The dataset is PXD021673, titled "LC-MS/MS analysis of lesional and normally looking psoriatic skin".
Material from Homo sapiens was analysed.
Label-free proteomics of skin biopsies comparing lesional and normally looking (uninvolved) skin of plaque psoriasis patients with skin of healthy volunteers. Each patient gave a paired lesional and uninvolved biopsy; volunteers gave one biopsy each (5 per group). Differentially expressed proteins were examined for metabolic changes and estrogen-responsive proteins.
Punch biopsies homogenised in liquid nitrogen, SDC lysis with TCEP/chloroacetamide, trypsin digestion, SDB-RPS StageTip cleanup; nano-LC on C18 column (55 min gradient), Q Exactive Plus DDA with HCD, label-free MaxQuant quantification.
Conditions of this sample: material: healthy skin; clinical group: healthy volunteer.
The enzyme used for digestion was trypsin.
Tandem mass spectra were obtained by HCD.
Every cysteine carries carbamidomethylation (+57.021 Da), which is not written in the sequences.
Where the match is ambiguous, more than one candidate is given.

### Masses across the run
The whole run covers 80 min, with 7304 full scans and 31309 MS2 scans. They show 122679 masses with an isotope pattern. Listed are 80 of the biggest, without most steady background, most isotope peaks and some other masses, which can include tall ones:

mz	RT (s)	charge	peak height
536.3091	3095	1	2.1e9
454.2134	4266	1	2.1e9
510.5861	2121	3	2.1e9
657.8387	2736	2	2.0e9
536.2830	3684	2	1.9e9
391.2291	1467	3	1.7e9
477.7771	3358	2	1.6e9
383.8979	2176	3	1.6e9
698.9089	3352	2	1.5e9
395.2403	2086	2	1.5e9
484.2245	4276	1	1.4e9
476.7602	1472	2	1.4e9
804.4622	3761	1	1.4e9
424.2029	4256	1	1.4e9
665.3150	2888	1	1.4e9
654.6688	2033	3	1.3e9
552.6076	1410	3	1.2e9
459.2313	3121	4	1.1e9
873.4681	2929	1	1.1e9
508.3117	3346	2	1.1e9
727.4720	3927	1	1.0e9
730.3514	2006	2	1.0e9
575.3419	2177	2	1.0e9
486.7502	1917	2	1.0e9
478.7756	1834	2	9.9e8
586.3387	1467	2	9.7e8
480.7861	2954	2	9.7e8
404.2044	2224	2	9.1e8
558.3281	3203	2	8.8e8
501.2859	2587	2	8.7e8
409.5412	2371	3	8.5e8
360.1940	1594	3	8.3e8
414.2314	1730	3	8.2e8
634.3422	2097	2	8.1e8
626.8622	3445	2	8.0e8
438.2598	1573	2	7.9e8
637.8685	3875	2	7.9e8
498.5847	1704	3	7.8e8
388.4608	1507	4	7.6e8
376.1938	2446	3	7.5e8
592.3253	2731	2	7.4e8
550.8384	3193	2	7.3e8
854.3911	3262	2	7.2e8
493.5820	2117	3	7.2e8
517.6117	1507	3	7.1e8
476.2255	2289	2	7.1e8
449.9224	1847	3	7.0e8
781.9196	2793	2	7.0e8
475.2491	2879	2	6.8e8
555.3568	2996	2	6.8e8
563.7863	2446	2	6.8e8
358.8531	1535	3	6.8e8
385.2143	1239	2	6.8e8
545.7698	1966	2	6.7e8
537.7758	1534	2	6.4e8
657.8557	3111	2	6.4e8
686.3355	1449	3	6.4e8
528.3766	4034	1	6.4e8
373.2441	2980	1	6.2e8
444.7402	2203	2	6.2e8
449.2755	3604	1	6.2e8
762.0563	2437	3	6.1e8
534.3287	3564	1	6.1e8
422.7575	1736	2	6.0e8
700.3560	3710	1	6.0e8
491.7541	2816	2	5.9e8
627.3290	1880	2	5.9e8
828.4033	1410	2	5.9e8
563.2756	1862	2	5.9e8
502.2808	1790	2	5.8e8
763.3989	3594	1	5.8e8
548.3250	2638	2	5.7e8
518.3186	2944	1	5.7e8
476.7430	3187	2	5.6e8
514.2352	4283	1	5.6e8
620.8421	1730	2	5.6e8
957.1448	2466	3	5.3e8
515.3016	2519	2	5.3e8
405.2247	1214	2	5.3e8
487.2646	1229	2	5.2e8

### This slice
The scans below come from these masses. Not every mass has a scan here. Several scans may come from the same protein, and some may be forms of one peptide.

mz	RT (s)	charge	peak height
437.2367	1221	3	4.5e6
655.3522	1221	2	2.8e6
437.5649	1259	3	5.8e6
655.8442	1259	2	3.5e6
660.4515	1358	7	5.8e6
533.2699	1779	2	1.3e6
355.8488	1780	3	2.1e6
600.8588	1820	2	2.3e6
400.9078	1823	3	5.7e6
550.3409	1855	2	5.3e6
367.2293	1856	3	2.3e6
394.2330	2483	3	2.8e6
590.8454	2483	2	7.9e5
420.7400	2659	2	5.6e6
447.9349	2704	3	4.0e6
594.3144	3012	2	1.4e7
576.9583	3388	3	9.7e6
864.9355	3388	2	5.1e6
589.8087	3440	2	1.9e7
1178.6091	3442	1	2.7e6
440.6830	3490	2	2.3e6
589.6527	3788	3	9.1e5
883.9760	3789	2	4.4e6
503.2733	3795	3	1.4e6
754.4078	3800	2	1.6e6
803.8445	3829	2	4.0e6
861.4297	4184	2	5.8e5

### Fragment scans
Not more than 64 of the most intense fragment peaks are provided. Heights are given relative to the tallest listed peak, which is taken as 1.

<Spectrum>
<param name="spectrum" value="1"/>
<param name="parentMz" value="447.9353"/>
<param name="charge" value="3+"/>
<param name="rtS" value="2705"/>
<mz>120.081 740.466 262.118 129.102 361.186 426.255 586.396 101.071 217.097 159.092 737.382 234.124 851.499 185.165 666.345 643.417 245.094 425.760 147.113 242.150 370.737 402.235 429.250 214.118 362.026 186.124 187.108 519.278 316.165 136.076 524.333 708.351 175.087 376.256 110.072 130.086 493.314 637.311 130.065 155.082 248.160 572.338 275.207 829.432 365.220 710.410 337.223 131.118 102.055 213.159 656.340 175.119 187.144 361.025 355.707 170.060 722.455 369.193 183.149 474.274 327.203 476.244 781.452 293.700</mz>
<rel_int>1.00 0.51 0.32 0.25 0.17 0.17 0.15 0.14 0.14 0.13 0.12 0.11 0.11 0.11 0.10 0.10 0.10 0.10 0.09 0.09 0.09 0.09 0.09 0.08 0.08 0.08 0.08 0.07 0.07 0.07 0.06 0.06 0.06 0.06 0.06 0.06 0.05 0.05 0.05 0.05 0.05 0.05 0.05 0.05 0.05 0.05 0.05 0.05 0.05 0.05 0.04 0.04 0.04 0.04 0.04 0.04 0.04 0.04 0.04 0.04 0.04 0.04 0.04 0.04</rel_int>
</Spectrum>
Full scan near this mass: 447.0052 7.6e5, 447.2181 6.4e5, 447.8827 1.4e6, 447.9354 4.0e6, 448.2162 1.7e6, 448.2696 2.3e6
Peak annotations:
101.071	Q immonium
120.081	F immonium
129.102	y1-H2O
130.086	y1-NH3
147.113	y1
155.082	int(PG)
185.165	int(VI-CO)
186.124	int(NV-CO)
213.159	int(VI)
214.118	int(NV)
234.124	a2
242.150	int(IQ)
245.094	b2-NH3
248.160	y2
262.118	b2
293.700	y5++
327.203	int(NVI)
361.186	b3
365.220	int(PGPI)
370.737	y7++
376.256	y3
425.760	y8-H2O++
426.255	y8-NH3++
474.274	b4
493.314	int(PGPIK)
586.396	y5
643.417	y6
722.455	y7-H2O
740.466	y7
851.499	y8-NH3
Best match: FNVIQPGPIKTK - 99%
Source protein: 2,4-dienoyl-CoA reductase [(3E)-enoyl-CoA-producing], mitochondrial (DECR1, Q16698)

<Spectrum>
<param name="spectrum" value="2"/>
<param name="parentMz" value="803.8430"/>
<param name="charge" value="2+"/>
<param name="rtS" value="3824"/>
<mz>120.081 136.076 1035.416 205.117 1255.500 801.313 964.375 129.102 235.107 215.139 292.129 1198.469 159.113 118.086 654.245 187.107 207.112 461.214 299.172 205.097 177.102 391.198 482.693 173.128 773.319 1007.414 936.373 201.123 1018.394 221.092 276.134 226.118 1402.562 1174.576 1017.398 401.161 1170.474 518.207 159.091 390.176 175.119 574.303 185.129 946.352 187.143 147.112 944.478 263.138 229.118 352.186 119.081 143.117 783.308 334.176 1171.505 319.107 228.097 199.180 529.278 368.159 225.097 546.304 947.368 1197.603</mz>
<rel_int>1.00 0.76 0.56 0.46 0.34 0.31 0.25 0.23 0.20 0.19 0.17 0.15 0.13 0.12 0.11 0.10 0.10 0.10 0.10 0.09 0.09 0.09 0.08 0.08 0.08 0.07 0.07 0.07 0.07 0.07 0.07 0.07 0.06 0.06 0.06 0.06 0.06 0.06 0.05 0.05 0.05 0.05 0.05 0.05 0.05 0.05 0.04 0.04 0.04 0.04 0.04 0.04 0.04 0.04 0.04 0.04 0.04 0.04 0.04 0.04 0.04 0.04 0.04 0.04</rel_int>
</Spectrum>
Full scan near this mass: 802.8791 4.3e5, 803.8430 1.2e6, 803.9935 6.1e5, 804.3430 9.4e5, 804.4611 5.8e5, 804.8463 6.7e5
Peak annotations:
118.086	y1
120.081	F immonium
136.076	Y immonium
177.102	int(GF-CO)
187.107	y2-H2O
205.097	int(GF)
205.117	y2
207.112	int(YA-CO)
221.092	int(YG)
225.097	b2
235.107	int(YA)
292.129	int(AYG)
334.176	y3-H2O
352.186	y3
368.159	int(YGF)
391.198	y4-H2O
401.161	b7++
482.693	b8++
518.207	b9++
654.245	b6
773.319	a7
783.308	b7-H2O
801.313	b7
946.352	b8-H2O
964.375	b8
1007.414	a9
1017.398	b9-H2O
1018.394	b9-NH3
1035.416	b9
1170.474	a10
1198.469	b10
1255.500	b11
1402.562	b12
Best match: HSGEENFYAYGFSV - 99%
Source protein: C4b-binding protein alpha chain (C4BPA, P04003)

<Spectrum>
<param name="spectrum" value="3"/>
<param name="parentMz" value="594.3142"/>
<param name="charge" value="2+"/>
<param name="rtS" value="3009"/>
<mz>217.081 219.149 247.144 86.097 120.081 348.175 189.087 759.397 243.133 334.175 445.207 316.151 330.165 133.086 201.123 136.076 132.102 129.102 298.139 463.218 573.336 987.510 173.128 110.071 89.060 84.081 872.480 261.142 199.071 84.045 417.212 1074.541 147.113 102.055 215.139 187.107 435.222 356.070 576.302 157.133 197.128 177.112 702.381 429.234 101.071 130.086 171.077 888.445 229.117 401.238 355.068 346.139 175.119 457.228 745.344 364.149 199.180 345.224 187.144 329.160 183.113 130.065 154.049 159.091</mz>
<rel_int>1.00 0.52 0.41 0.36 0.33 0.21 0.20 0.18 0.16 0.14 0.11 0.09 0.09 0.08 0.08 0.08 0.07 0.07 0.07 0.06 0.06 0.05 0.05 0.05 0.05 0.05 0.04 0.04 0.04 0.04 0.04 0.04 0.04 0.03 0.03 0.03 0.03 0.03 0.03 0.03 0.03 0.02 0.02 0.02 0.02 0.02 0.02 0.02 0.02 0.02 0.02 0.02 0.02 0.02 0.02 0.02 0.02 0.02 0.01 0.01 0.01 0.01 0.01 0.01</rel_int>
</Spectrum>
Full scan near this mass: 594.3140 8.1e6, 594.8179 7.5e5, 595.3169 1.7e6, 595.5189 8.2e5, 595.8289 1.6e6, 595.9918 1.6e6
Peak annotations:
84.045	E-H2O immonium
86.097	L/I immonium
102.055	E immonium
173.128	a2
183.113	b2-H2O
201.123	b2
229.117	y2-H2O
298.139	b3-H2O
316.151	b3
401.238	a4
429.234	b4
573.336	y5
702.381	y6
759.397	y7
872.480	y8
987.510	y9
1074.541	y10
Best match: LSDIGEGIREV - 99%
Source protein: Lipoamide acyltransferase component of branched-chain alpha-keto acid dehydrogenase complex, mitochondrial (DBT, P11182)

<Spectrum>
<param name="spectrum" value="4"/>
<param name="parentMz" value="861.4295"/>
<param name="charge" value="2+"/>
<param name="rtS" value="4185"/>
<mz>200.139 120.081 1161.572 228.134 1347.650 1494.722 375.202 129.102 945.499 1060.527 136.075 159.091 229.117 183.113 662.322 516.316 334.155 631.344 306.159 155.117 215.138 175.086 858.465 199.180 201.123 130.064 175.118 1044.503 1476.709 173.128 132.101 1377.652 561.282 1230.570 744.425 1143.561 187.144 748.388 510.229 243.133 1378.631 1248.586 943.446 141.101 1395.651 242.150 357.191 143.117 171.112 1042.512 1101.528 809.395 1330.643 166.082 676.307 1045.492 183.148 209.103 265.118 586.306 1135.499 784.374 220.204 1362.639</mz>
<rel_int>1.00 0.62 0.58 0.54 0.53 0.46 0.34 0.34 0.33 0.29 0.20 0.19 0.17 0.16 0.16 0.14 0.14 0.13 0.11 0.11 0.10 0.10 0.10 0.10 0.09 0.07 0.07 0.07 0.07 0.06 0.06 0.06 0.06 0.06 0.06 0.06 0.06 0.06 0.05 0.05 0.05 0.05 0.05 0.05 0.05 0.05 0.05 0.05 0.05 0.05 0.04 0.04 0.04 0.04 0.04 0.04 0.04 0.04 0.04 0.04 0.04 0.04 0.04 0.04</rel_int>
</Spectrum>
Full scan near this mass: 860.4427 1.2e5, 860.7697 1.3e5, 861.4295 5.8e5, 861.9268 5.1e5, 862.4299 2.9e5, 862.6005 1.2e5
Peak annotations:
120.081	F immonium
159.091	W immonium
200.139	a2
215.138	int(IE-CO)
228.134	b2
229.117	y2-H2O
243.133	int(IE)
306.159	int(FW-CO)
334.155	int(FW)
357.191	b3-H2O
375.202	b3
516.316	y4
561.282	b4
631.344	y5
744.425	y6
858.465	y7
945.499	y8
1042.512	y9-H2O
1060.527	y9
1143.561	y10-H2O
1161.572	y10
1347.650	y11
1362.639	b11
1476.709	y12-H2O
1494.722	y12
Best match: NIFWTDSNLDRIEV - 99%
Source protein: Nidogen-1 (NID1, P14543)

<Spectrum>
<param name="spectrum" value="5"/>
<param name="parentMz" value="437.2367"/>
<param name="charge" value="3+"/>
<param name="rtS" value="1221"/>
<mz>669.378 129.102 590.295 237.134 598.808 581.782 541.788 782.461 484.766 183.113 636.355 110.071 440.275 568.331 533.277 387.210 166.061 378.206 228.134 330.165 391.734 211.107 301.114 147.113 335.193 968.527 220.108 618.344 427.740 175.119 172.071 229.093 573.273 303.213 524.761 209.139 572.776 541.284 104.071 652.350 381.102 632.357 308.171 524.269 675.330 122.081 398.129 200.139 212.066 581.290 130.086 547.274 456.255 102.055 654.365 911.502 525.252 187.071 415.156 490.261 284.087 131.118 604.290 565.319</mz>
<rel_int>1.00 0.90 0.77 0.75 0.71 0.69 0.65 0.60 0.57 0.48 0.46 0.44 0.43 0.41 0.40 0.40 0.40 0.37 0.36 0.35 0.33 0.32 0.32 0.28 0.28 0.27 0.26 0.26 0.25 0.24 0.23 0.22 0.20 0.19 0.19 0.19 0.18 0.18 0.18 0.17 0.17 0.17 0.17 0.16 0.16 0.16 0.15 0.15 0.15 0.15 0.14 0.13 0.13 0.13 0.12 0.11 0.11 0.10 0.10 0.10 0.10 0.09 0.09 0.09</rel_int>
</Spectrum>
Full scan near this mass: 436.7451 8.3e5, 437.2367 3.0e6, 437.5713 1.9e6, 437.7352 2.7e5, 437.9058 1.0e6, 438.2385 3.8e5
Peak annotations:
102.055	E immonium
110.071	H immonium
129.102	y1-H2O
130.086	y1-NH3
147.113	y1
172.071	int(NG)
187.071	int(GE)
200.139	a2
211.107	b2-NH3
228.134	b2
229.093	int(NN)
301.114	int(NGE)
303.213	y2
335.193	y5++
391.734	y6++
415.156	int(NNGE)
440.275	y3
456.255	y7++
484.766	y8++
533.277	y9-NH3++
541.788	y9++
568.331	y4
590.295	y10-NH3++
598.808	y10++
652.350	y5-NH3
669.378	y5
782.461	y6
911.502	y7
968.527	y8
Best match: LNNGEITQHRK - 99%
Source protein: C4b-binding protein alpha chain (C4BPA, P04003)

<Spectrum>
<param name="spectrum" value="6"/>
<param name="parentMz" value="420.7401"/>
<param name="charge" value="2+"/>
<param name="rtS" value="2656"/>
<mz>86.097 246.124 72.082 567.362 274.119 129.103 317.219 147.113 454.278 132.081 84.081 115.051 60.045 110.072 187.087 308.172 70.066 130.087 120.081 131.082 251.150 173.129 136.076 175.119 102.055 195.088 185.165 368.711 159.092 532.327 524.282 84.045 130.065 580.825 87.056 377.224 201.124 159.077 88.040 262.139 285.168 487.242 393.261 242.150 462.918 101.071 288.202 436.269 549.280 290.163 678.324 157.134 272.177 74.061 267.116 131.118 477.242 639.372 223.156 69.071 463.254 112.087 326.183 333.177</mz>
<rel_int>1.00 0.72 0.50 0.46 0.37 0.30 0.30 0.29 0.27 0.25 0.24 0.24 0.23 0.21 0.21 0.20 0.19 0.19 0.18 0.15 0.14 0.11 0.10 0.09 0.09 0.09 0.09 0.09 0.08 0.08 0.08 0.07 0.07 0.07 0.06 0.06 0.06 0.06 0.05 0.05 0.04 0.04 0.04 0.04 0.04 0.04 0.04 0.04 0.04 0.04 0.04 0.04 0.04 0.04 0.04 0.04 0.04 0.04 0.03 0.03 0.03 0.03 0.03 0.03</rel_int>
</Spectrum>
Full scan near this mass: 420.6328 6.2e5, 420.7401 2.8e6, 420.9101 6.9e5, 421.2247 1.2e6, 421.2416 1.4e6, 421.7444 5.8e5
Peak annotations:
60.045	a1
84.081	K-NH3 immonium
86.097	L/I immonium
110.072	H immonium
129.103	y1-H2O
130.087	y1-NH3
147.113	y1
159.092	W immonium
195.088	int(HG)
223.156	int(LH-CO)
246.124	a2
251.150	int(LH)
274.119	b2
308.172	int(LHG)
317.219	y3
368.711	y6-NH3++
377.224	y6++
436.269	y4-H2O
454.278	y4
567.362	y5
Best match: SWLHGLK - 98%
Source protein: Leucine-rich alpha-2-glycoprotein (LRG1, P02750)

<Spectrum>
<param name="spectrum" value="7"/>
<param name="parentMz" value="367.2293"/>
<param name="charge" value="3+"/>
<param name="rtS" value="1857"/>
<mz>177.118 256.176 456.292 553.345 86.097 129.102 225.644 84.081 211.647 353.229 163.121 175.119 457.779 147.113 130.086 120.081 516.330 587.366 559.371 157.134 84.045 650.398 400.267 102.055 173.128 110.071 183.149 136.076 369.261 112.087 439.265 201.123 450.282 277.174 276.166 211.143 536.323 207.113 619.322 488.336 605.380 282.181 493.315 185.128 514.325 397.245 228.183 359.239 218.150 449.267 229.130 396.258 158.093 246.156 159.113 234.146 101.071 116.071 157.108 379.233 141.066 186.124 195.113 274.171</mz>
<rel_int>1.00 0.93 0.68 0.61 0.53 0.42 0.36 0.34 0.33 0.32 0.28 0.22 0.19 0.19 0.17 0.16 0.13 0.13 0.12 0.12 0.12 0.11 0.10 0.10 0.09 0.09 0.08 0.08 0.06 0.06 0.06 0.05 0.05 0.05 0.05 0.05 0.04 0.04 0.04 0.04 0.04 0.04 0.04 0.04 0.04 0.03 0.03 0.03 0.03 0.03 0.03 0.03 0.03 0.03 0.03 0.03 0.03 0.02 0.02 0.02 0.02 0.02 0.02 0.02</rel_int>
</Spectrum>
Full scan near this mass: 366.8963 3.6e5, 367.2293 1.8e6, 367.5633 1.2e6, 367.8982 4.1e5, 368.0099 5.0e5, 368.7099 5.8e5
Peak annotations:
86.097	L/I immonium
112.087	R-NH3 immonium
120.081	b2-NH3++
157.108	y1-H2O
157.134	int(IA-CO)
158.093	y1-NH3
175.119	y1
177.118	b3++
183.149	int(PI-CO)
185.128	int(IA)
195.113	int(PP)
211.143	int(PI)
225.644	b4++
228.183	a2
229.130	y2-NH3
246.156	y2
256.176	b2
274.171	b5++
277.174	y5++
282.181	int(PIA)
353.229	b3
359.239	y3
379.233	int(PPIA)
439.265	y4-NH3
450.282	b4
456.292	y4
536.323	y5-NH3
553.345	y5
650.398	y6
Best match: RVPPPPPIAR - 99%
Source protein: Heterogeneous nuclear ribonucleoproteins C1/C2 (HNRNPC, P07910)

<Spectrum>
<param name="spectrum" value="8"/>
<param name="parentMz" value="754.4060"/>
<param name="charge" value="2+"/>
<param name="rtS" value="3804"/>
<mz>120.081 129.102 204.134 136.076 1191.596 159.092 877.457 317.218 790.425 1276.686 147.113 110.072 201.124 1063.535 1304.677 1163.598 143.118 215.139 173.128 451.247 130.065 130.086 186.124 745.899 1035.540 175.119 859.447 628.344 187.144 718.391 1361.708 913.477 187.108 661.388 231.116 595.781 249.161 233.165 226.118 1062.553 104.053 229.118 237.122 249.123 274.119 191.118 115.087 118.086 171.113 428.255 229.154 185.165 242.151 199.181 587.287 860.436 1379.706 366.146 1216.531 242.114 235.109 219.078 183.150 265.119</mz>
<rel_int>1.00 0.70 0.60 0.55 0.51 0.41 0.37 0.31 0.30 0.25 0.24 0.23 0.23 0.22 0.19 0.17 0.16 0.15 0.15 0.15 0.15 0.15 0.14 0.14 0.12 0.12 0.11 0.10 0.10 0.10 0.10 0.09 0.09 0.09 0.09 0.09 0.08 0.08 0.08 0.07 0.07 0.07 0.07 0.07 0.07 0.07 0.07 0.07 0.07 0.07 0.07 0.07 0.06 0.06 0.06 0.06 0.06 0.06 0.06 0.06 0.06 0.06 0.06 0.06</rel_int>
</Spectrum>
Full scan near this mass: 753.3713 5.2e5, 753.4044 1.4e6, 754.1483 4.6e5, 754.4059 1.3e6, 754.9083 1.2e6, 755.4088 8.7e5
Peak annotations:
120.081	F immonium
129.102	y1-H2O
130.086	y1-NH3
143.118	int(IG-CO)
147.113	y1
159.092	W immonium
171.113	int(IG)
186.124	y2-H2O
187.108	y2-NH3
204.134	y2
242.151	int(QI)
274.119	int(SW)
317.218	y3
428.255	y4-NH3
451.247	b3
661.388	b5
718.391	y6
745.899	parent-NH3++
790.425	b6
859.447	b7-H2O
860.436	b7-NH3
877.457	b7
1035.540	a8
1063.535	b8
1163.598	a9
1191.596	b9
1276.686	a10
1304.677	b10
1361.708	b11
Best match: RFFPLESWQIGK - 99%
Source protein: D-dopachrome decarboxylase (DDT, P30046)

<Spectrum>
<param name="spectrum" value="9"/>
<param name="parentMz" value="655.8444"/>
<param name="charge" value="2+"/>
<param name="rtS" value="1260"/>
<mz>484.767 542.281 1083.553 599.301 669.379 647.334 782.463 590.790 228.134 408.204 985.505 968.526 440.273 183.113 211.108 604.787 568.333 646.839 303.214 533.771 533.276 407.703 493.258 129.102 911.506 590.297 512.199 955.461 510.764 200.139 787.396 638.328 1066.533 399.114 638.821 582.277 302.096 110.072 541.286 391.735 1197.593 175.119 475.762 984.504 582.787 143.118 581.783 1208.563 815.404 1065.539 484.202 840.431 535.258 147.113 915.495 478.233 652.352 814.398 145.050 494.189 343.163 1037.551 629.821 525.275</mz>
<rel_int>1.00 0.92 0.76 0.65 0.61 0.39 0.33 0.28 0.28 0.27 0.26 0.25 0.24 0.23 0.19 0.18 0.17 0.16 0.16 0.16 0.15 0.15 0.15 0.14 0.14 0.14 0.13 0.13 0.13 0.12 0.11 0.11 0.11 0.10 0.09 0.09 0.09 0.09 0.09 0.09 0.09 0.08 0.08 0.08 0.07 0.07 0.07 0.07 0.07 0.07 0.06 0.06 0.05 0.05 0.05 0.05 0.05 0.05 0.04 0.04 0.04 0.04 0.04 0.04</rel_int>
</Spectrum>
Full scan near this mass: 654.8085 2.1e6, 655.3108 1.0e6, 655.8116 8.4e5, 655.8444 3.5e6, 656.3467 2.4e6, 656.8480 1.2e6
Relative to scan 5, this peptide measures about 0.99 Da heavier. Recurring here: scan 5's y3, y4, y5, y6, y6++, y7, y8 and y8++. Shifted by that mass, divided by the ion's charge: scan 5's y9++ to 542.281, y10++ to 599.301.
Peak annotations:
110.072	H immonium
129.102	y1-H2O
147.113	y1
200.139	a2
211.108	b2-NH3
228.134	b2
302.096	int(N(deam)GE)
303.214	y2
343.163	b3
391.735	y6++
440.273	y3
475.762	y8-H2O++
484.767	y8++
512.199	b5-NH3
533.276	y9-H2O++
533.771	y9-NH3++
542.281	y9++
568.333	y4
582.787	b10++
590.297	y10-H2O++
590.790	y10-NH3++
599.301	y10++
646.839	parent-H2O++
647.334	parent-NH3++
652.352	y5-NH3
669.379	y5
782.463	y6
911.506	y7
968.526	y8
1065.539	y9-H2O
1066.533	y9-NH3
1083.553	y9
1197.593	y10
Best match: LNN(deam)GEITQHRK - 99%
Source protein: C4b-binding protein alpha chain (C4BPA, P04003)

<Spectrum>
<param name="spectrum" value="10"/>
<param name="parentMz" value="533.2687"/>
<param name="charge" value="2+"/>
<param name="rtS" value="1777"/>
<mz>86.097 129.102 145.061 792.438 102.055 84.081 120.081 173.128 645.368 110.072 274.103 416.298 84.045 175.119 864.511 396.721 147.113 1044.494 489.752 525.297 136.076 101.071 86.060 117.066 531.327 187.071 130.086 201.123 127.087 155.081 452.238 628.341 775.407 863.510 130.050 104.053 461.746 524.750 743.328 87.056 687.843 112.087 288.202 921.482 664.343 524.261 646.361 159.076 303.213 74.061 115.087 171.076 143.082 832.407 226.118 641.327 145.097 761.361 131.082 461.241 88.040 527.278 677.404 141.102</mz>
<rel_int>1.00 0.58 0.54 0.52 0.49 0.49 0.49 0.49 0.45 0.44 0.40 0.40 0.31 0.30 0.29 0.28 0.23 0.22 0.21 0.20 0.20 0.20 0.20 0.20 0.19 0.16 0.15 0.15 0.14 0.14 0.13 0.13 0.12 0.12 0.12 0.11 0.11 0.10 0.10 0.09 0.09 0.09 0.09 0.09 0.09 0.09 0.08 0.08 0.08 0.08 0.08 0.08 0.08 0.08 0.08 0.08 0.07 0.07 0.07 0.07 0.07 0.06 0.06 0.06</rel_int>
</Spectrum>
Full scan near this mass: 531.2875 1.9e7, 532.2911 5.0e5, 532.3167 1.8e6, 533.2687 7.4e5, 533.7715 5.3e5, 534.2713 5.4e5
Peak annotations:
84.045	E-H2O immonium
84.081	K-NH3 immonium
86.097	L/I immonium
87.056	N immonium
88.040	D immonium
102.055	E immonium
112.087	R-NH3 immonium
117.066	a2
120.081	F immonium
129.102	y1-H2O
130.086	y1-NH3
145.061	b2
147.113	y1
159.076	int(GE-CO)
187.071	int(GE)
274.103	b3
303.213	y2
396.721	y6++
416.298	y3
452.238	y7-H2O++
461.241	y7++
489.752	y8++
524.261	parent-H2O++
524.750	parent-NH3++
531.327	y4
628.341	y5-NH3
645.368	y5
775.407	y6-NH3
792.438	y6
921.482	y7
Best match: SGEFNDLRK - 99%
Source protein: 2,4-dienoyl-CoA reductase [(3E)-enoyl-CoA-producing], mitochondrial (DECR1, Q16698)

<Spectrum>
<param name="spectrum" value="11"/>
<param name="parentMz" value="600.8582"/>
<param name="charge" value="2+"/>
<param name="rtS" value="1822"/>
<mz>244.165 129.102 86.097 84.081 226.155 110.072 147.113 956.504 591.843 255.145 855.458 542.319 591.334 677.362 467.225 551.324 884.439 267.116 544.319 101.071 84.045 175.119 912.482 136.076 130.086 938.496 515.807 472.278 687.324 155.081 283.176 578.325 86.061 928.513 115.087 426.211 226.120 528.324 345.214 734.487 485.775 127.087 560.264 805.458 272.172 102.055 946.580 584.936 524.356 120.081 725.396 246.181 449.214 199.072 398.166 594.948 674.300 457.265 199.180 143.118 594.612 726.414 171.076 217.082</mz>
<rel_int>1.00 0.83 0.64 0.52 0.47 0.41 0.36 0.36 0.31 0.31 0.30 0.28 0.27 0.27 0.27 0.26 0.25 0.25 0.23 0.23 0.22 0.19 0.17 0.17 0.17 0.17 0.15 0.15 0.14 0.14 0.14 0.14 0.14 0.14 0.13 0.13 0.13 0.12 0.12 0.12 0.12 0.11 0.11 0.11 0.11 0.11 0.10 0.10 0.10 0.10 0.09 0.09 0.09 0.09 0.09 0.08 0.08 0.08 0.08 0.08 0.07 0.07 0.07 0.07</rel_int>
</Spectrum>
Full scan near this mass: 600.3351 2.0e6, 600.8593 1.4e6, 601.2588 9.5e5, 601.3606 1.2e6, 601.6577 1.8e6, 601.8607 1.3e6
Peak annotations:
84.081	K-NH3 immonium
86.097	L/I immonium
110.072	H immonium
143.118	a2
255.145	y2
283.176	int(GPK)
449.214	y4-H2O
467.225	y4
515.807	y9++
524.356	b5
542.319	b10++
544.319	y10++
677.362	y6
734.487	b7
805.458	y7
946.580	b9
Best match: IGPKKPLPDHV - 99%
Source protein: Small ribosomal subunit protein uS3 (RPS3, P23396)

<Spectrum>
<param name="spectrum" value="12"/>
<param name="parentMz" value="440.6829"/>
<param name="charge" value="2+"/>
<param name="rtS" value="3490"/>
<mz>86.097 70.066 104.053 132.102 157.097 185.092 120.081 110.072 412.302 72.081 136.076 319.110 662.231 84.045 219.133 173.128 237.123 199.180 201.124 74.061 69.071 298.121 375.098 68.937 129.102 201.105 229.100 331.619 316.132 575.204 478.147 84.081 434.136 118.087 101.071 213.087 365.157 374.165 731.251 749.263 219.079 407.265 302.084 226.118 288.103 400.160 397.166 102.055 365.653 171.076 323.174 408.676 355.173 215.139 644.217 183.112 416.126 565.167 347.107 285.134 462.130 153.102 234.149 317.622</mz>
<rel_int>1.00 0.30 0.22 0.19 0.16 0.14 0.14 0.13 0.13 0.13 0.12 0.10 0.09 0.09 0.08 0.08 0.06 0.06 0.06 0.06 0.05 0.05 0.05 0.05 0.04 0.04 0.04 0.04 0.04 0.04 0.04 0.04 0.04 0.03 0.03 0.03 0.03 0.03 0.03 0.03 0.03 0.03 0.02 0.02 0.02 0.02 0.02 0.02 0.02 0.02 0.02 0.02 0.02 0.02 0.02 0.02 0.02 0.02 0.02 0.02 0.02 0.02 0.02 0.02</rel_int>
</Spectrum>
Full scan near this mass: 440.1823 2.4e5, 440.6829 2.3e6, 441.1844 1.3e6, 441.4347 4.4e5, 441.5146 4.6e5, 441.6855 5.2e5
Peak annotations: none made
Best match: no confident match

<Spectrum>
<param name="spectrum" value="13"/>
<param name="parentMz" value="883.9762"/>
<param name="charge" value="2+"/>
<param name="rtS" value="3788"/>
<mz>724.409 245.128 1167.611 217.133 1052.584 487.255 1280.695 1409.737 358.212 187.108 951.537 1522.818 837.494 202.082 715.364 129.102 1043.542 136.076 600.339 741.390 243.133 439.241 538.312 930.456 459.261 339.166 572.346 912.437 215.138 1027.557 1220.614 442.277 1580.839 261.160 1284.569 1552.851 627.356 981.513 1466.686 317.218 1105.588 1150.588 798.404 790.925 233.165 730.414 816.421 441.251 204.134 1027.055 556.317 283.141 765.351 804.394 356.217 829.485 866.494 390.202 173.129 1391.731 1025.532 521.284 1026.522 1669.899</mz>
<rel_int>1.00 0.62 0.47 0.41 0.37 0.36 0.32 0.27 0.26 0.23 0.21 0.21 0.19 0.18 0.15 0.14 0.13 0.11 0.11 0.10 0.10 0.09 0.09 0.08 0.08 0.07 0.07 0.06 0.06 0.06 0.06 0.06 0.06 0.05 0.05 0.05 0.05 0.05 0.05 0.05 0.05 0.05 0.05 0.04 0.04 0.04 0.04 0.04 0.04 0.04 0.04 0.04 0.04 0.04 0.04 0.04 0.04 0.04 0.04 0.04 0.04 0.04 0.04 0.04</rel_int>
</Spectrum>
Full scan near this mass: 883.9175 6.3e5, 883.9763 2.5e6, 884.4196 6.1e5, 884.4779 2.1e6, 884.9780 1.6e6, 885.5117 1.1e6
Peak annotations:
187.108	y2
215.138	int(LE-CO)
217.133	a2
233.165	int(FL-CO)
243.133	int(LE)
245.128	b2
261.160	int(FL)
283.141	int(PAN)
356.217	int(LEL)
358.212	b3
390.202	int(FLE)
439.241	int(PANR)
442.277	y4
459.261	a4
487.255	b4
538.312	int(PANRV)
556.317	y5
572.346	a5
600.339	b5
627.356	y6
715.364	b6
724.409	y7
741.390	b13++
790.925	b14++
798.404	b7-H2O
837.494	y8
912.437	b8-H2O
930.456	b8
951.537	y9
1025.532	b9-H2O
1026.522	b9-NH3
1043.542	b9
1052.584	y10
1150.588	y11-NH3
1167.611	y11
1280.695	y12
1391.731	y13-H2O
1409.737	y13
1522.818	y14
1552.851	a14
1580.839	b14
1669.899	y15
Best match: PFLELDTNLPANRVPA - 99%
Source protein: D-dopachrome decarboxylase (DDT, P30046) (or a close relative)

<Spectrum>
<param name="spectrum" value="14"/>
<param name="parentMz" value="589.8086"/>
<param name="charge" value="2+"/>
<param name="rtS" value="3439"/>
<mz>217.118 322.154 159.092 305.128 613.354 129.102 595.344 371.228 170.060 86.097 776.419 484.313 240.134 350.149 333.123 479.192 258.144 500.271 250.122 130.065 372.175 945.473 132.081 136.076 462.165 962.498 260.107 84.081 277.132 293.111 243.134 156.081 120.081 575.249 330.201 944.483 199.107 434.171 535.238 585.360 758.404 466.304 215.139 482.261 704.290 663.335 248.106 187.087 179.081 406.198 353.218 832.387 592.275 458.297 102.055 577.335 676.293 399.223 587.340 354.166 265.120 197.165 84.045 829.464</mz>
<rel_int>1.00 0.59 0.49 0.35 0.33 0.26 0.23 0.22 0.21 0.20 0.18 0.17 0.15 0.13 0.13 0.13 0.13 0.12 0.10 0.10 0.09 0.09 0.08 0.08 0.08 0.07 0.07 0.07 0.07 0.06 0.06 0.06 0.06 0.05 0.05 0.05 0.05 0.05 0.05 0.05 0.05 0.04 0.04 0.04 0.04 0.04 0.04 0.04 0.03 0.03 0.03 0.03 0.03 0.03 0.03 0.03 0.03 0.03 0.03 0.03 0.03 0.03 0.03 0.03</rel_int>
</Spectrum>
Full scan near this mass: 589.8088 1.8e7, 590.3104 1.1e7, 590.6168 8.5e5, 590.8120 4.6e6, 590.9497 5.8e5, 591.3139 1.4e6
Peak annotations:
84.045	E-H2O immonium
84.081	K-NH3 immonium
86.097	L/I immonium
102.055	y1-H2O
136.076	Y immonium
159.092	W immonium
199.107	y2-H2O
215.139	int(EI-CO)
217.118	y2
240.134	int(EK-H2O)
243.134	int(EI)
258.144	int(EK)
265.120	int(YE-CO)
293.111	int(YE)
322.154	a2
330.201	y3
350.149	b2
353.218	int(IEK-H2O)
354.166	int(EIE-H2O)
371.228	int(IEK)
372.175	int(EIE)
406.198	int(YEI)
458.297	y4
479.192	b3
484.313	int(IEKI)
500.271	int(EIEK)
535.238	int(YEIE)
587.340	y5
592.275	b4
829.464	y7
832.387	b6-NH3
944.483	b7-H2O
945.473	b7-NH3
962.498	b7
Best match: WYEIEKIPT - 99%
Source protein: Apolipoprotein D (APOD, P05090)

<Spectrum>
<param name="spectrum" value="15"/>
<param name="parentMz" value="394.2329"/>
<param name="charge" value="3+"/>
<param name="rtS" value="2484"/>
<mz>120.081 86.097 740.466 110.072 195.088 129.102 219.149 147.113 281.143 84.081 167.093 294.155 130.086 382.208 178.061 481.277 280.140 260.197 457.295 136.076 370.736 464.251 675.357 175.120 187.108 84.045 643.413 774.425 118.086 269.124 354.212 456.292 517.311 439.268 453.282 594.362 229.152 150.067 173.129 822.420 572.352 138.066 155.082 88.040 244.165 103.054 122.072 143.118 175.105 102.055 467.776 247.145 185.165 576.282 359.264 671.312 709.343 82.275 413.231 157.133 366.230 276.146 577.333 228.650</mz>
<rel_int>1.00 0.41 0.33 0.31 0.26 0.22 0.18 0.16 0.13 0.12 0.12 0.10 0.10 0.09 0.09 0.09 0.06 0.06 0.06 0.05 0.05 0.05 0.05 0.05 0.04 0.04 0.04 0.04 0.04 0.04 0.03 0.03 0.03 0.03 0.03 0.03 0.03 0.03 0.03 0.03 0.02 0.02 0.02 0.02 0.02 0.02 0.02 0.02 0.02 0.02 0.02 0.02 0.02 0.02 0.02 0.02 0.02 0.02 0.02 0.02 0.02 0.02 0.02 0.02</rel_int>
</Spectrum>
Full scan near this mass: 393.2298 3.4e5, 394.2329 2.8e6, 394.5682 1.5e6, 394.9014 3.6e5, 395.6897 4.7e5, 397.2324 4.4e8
Peak annotations:
84.081	K-NH3 immonium
86.097	L/I immonium
110.072	H immonium
120.081	F immonium
129.102	y1-H2O
130.086	y1-NH3
147.113	y1
155.082	int(PG)
167.093	int(GH-CO)
195.088	int(GH)
219.149	a2
247.145	b2
260.197	y2
269.124	int(PGN)
294.155	int(VGH)
359.264	y3
370.736	y7++
382.208	int(PGNL)
439.268	y8++
467.776	y9++
481.277	int(PGNLV)
517.311	y10++
594.362	int(PGNLVI)
643.413	y6
709.343	b7
740.466	y7
822.420	b8
Best match: FVGHPGNLVIK - 99%
Source protein: Nidogen-1 (NID1, P14543)

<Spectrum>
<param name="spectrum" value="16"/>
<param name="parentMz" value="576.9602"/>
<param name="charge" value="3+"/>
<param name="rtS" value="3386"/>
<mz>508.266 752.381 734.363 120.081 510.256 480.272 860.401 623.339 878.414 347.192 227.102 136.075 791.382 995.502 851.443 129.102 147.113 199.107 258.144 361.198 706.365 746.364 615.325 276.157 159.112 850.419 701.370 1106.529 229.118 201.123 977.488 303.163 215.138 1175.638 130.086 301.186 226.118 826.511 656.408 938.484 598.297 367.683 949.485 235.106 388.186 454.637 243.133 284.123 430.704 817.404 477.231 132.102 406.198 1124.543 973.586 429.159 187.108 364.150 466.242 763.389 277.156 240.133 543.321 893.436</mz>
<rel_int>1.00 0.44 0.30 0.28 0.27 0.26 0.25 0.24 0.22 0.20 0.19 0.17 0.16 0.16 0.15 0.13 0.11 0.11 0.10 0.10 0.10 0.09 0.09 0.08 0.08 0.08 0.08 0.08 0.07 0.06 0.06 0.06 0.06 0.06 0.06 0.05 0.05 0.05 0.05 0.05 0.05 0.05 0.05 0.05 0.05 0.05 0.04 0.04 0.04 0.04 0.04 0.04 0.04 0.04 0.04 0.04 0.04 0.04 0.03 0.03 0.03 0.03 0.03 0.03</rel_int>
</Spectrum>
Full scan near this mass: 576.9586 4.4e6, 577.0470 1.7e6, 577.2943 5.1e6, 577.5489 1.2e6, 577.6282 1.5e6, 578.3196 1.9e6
Peak annotations:
120.081	F immonium
129.102	y1-H2O
130.086	y1-NH3
136.075	Y immonium
147.113	y1
159.112	int(SV-CO)
187.108	int(SV)
199.107	int(PE-CO)
201.123	int(VE-CO)
215.138	int(EL-CO)
227.102	int(PE)
229.118	int(VE)
235.106	int(YA)
243.133	int(EL)
258.144	y2-H2O
276.157	y2
277.156	int(LY)
284.123	int(PEG)
303.163	b5++
347.192	y3
361.198	b3
364.150	int(YAE)
367.683	b6++
388.186	int(ELY-H2O)
406.198	int(ELY)
430.704	b8-H2O++
477.231	int(ELYA)
480.272	a4
508.266	b4
510.256	y4
623.339	y5
706.365	a6
734.363	b6
752.381	y6
763.389	a7
791.382	b7
850.419	a8
851.443	y7
860.401	b8-H2O
878.414	b8
938.484	y8
949.485	a9
977.488	b9
995.502	y9
1106.529	b10
1124.543	y10
Best match: RFGFPEGSVELYAEK - 99%
Source protein: Small ribosomal subunit protein uS3 (RPS3, P23396)

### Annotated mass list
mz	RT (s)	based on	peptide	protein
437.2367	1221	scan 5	LNNGEITQHRK	C4BPA
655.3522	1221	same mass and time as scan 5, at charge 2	LNNGEITQHRK	C4BPA
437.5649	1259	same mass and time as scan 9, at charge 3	LNN(deam)GEITQHRK	C4BPA
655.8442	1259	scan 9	LNN(deam)GEITQHRK	C4BPA
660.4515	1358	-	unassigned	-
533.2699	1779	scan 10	SGEFNDLRK	DECR1
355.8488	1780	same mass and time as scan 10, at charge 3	SGEFNDLRK	DECR1
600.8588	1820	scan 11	IGPKKPLPDHV	RPS3
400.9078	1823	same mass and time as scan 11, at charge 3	IGPKKPLPDHV	RPS3
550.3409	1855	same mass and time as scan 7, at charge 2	RVPPPPPIAR	HNRNPC
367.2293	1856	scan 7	RVPPPPPIAR	HNRNPC
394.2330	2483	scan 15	FVGHPGNLVIK	NID1
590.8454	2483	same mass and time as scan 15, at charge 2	FVGHPGNLVIK	NID1
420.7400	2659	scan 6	SWLHGLK	LRG1
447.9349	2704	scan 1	FNVIQPGPIKTK	DECR1
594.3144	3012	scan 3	LSDIGEGIREV	DBT
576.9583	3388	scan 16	RFGFPEGSVELYAEK	RPS3
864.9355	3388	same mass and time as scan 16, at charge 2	RFGFPEGSVELYAEK	RPS3
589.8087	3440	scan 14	WYEIEKIPT	APOD
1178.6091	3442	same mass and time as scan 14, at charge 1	WYEIEKIPT	APOD
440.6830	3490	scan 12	unassigned	-
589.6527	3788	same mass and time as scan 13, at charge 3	PFLELDTNLPANRVPA	DDT (or a close relative)
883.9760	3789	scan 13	PFLELDTNLPANRVPA	DDT (or a close relative)
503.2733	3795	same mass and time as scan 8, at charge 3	RFFPLESWQIGK	DDT
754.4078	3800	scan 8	RFFPLESWQIGK	DDT
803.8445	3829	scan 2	HSGEENFYAYGFSV	C4BPA
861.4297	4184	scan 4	NIFWTDSNLDRIEV	NID1

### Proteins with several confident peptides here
- Scans 1 and 10: 2 peptides of 2,4-dienoyl-CoA reductase [(3E)-enoyl-CoA-producing], mitochondrial (DECR1, Q16698). These scans cover residues 235-246 and 308-316 of its 335 residues.
- Scans 2, 5 and 9: 2 peptides of C4b-binding protein alpha chain (C4BPA, P04003). These scans cover residues 186-199 and 370-380 of its 597 residues.
- Scans 4 and 15: 2 peptides of Nidogen-1 (NID1, P14543). These scans cover residues 524-534 and 1034-1047 of its 1247 residues.
- Scans 8 and 13: 2 peptides of D-dopachrome decarboxylase (DDT, P30046). These scans cover residues 2-17 and 99-110 of its 118 residues. 1 of the peptides could also come from a close relative.
- Scans 11 and 16: 2 peptides of Small ribosomal subunit protein uS3 (RPS3, P23396). These scans cover residues 76-90 and 198-208 of its 243 residues.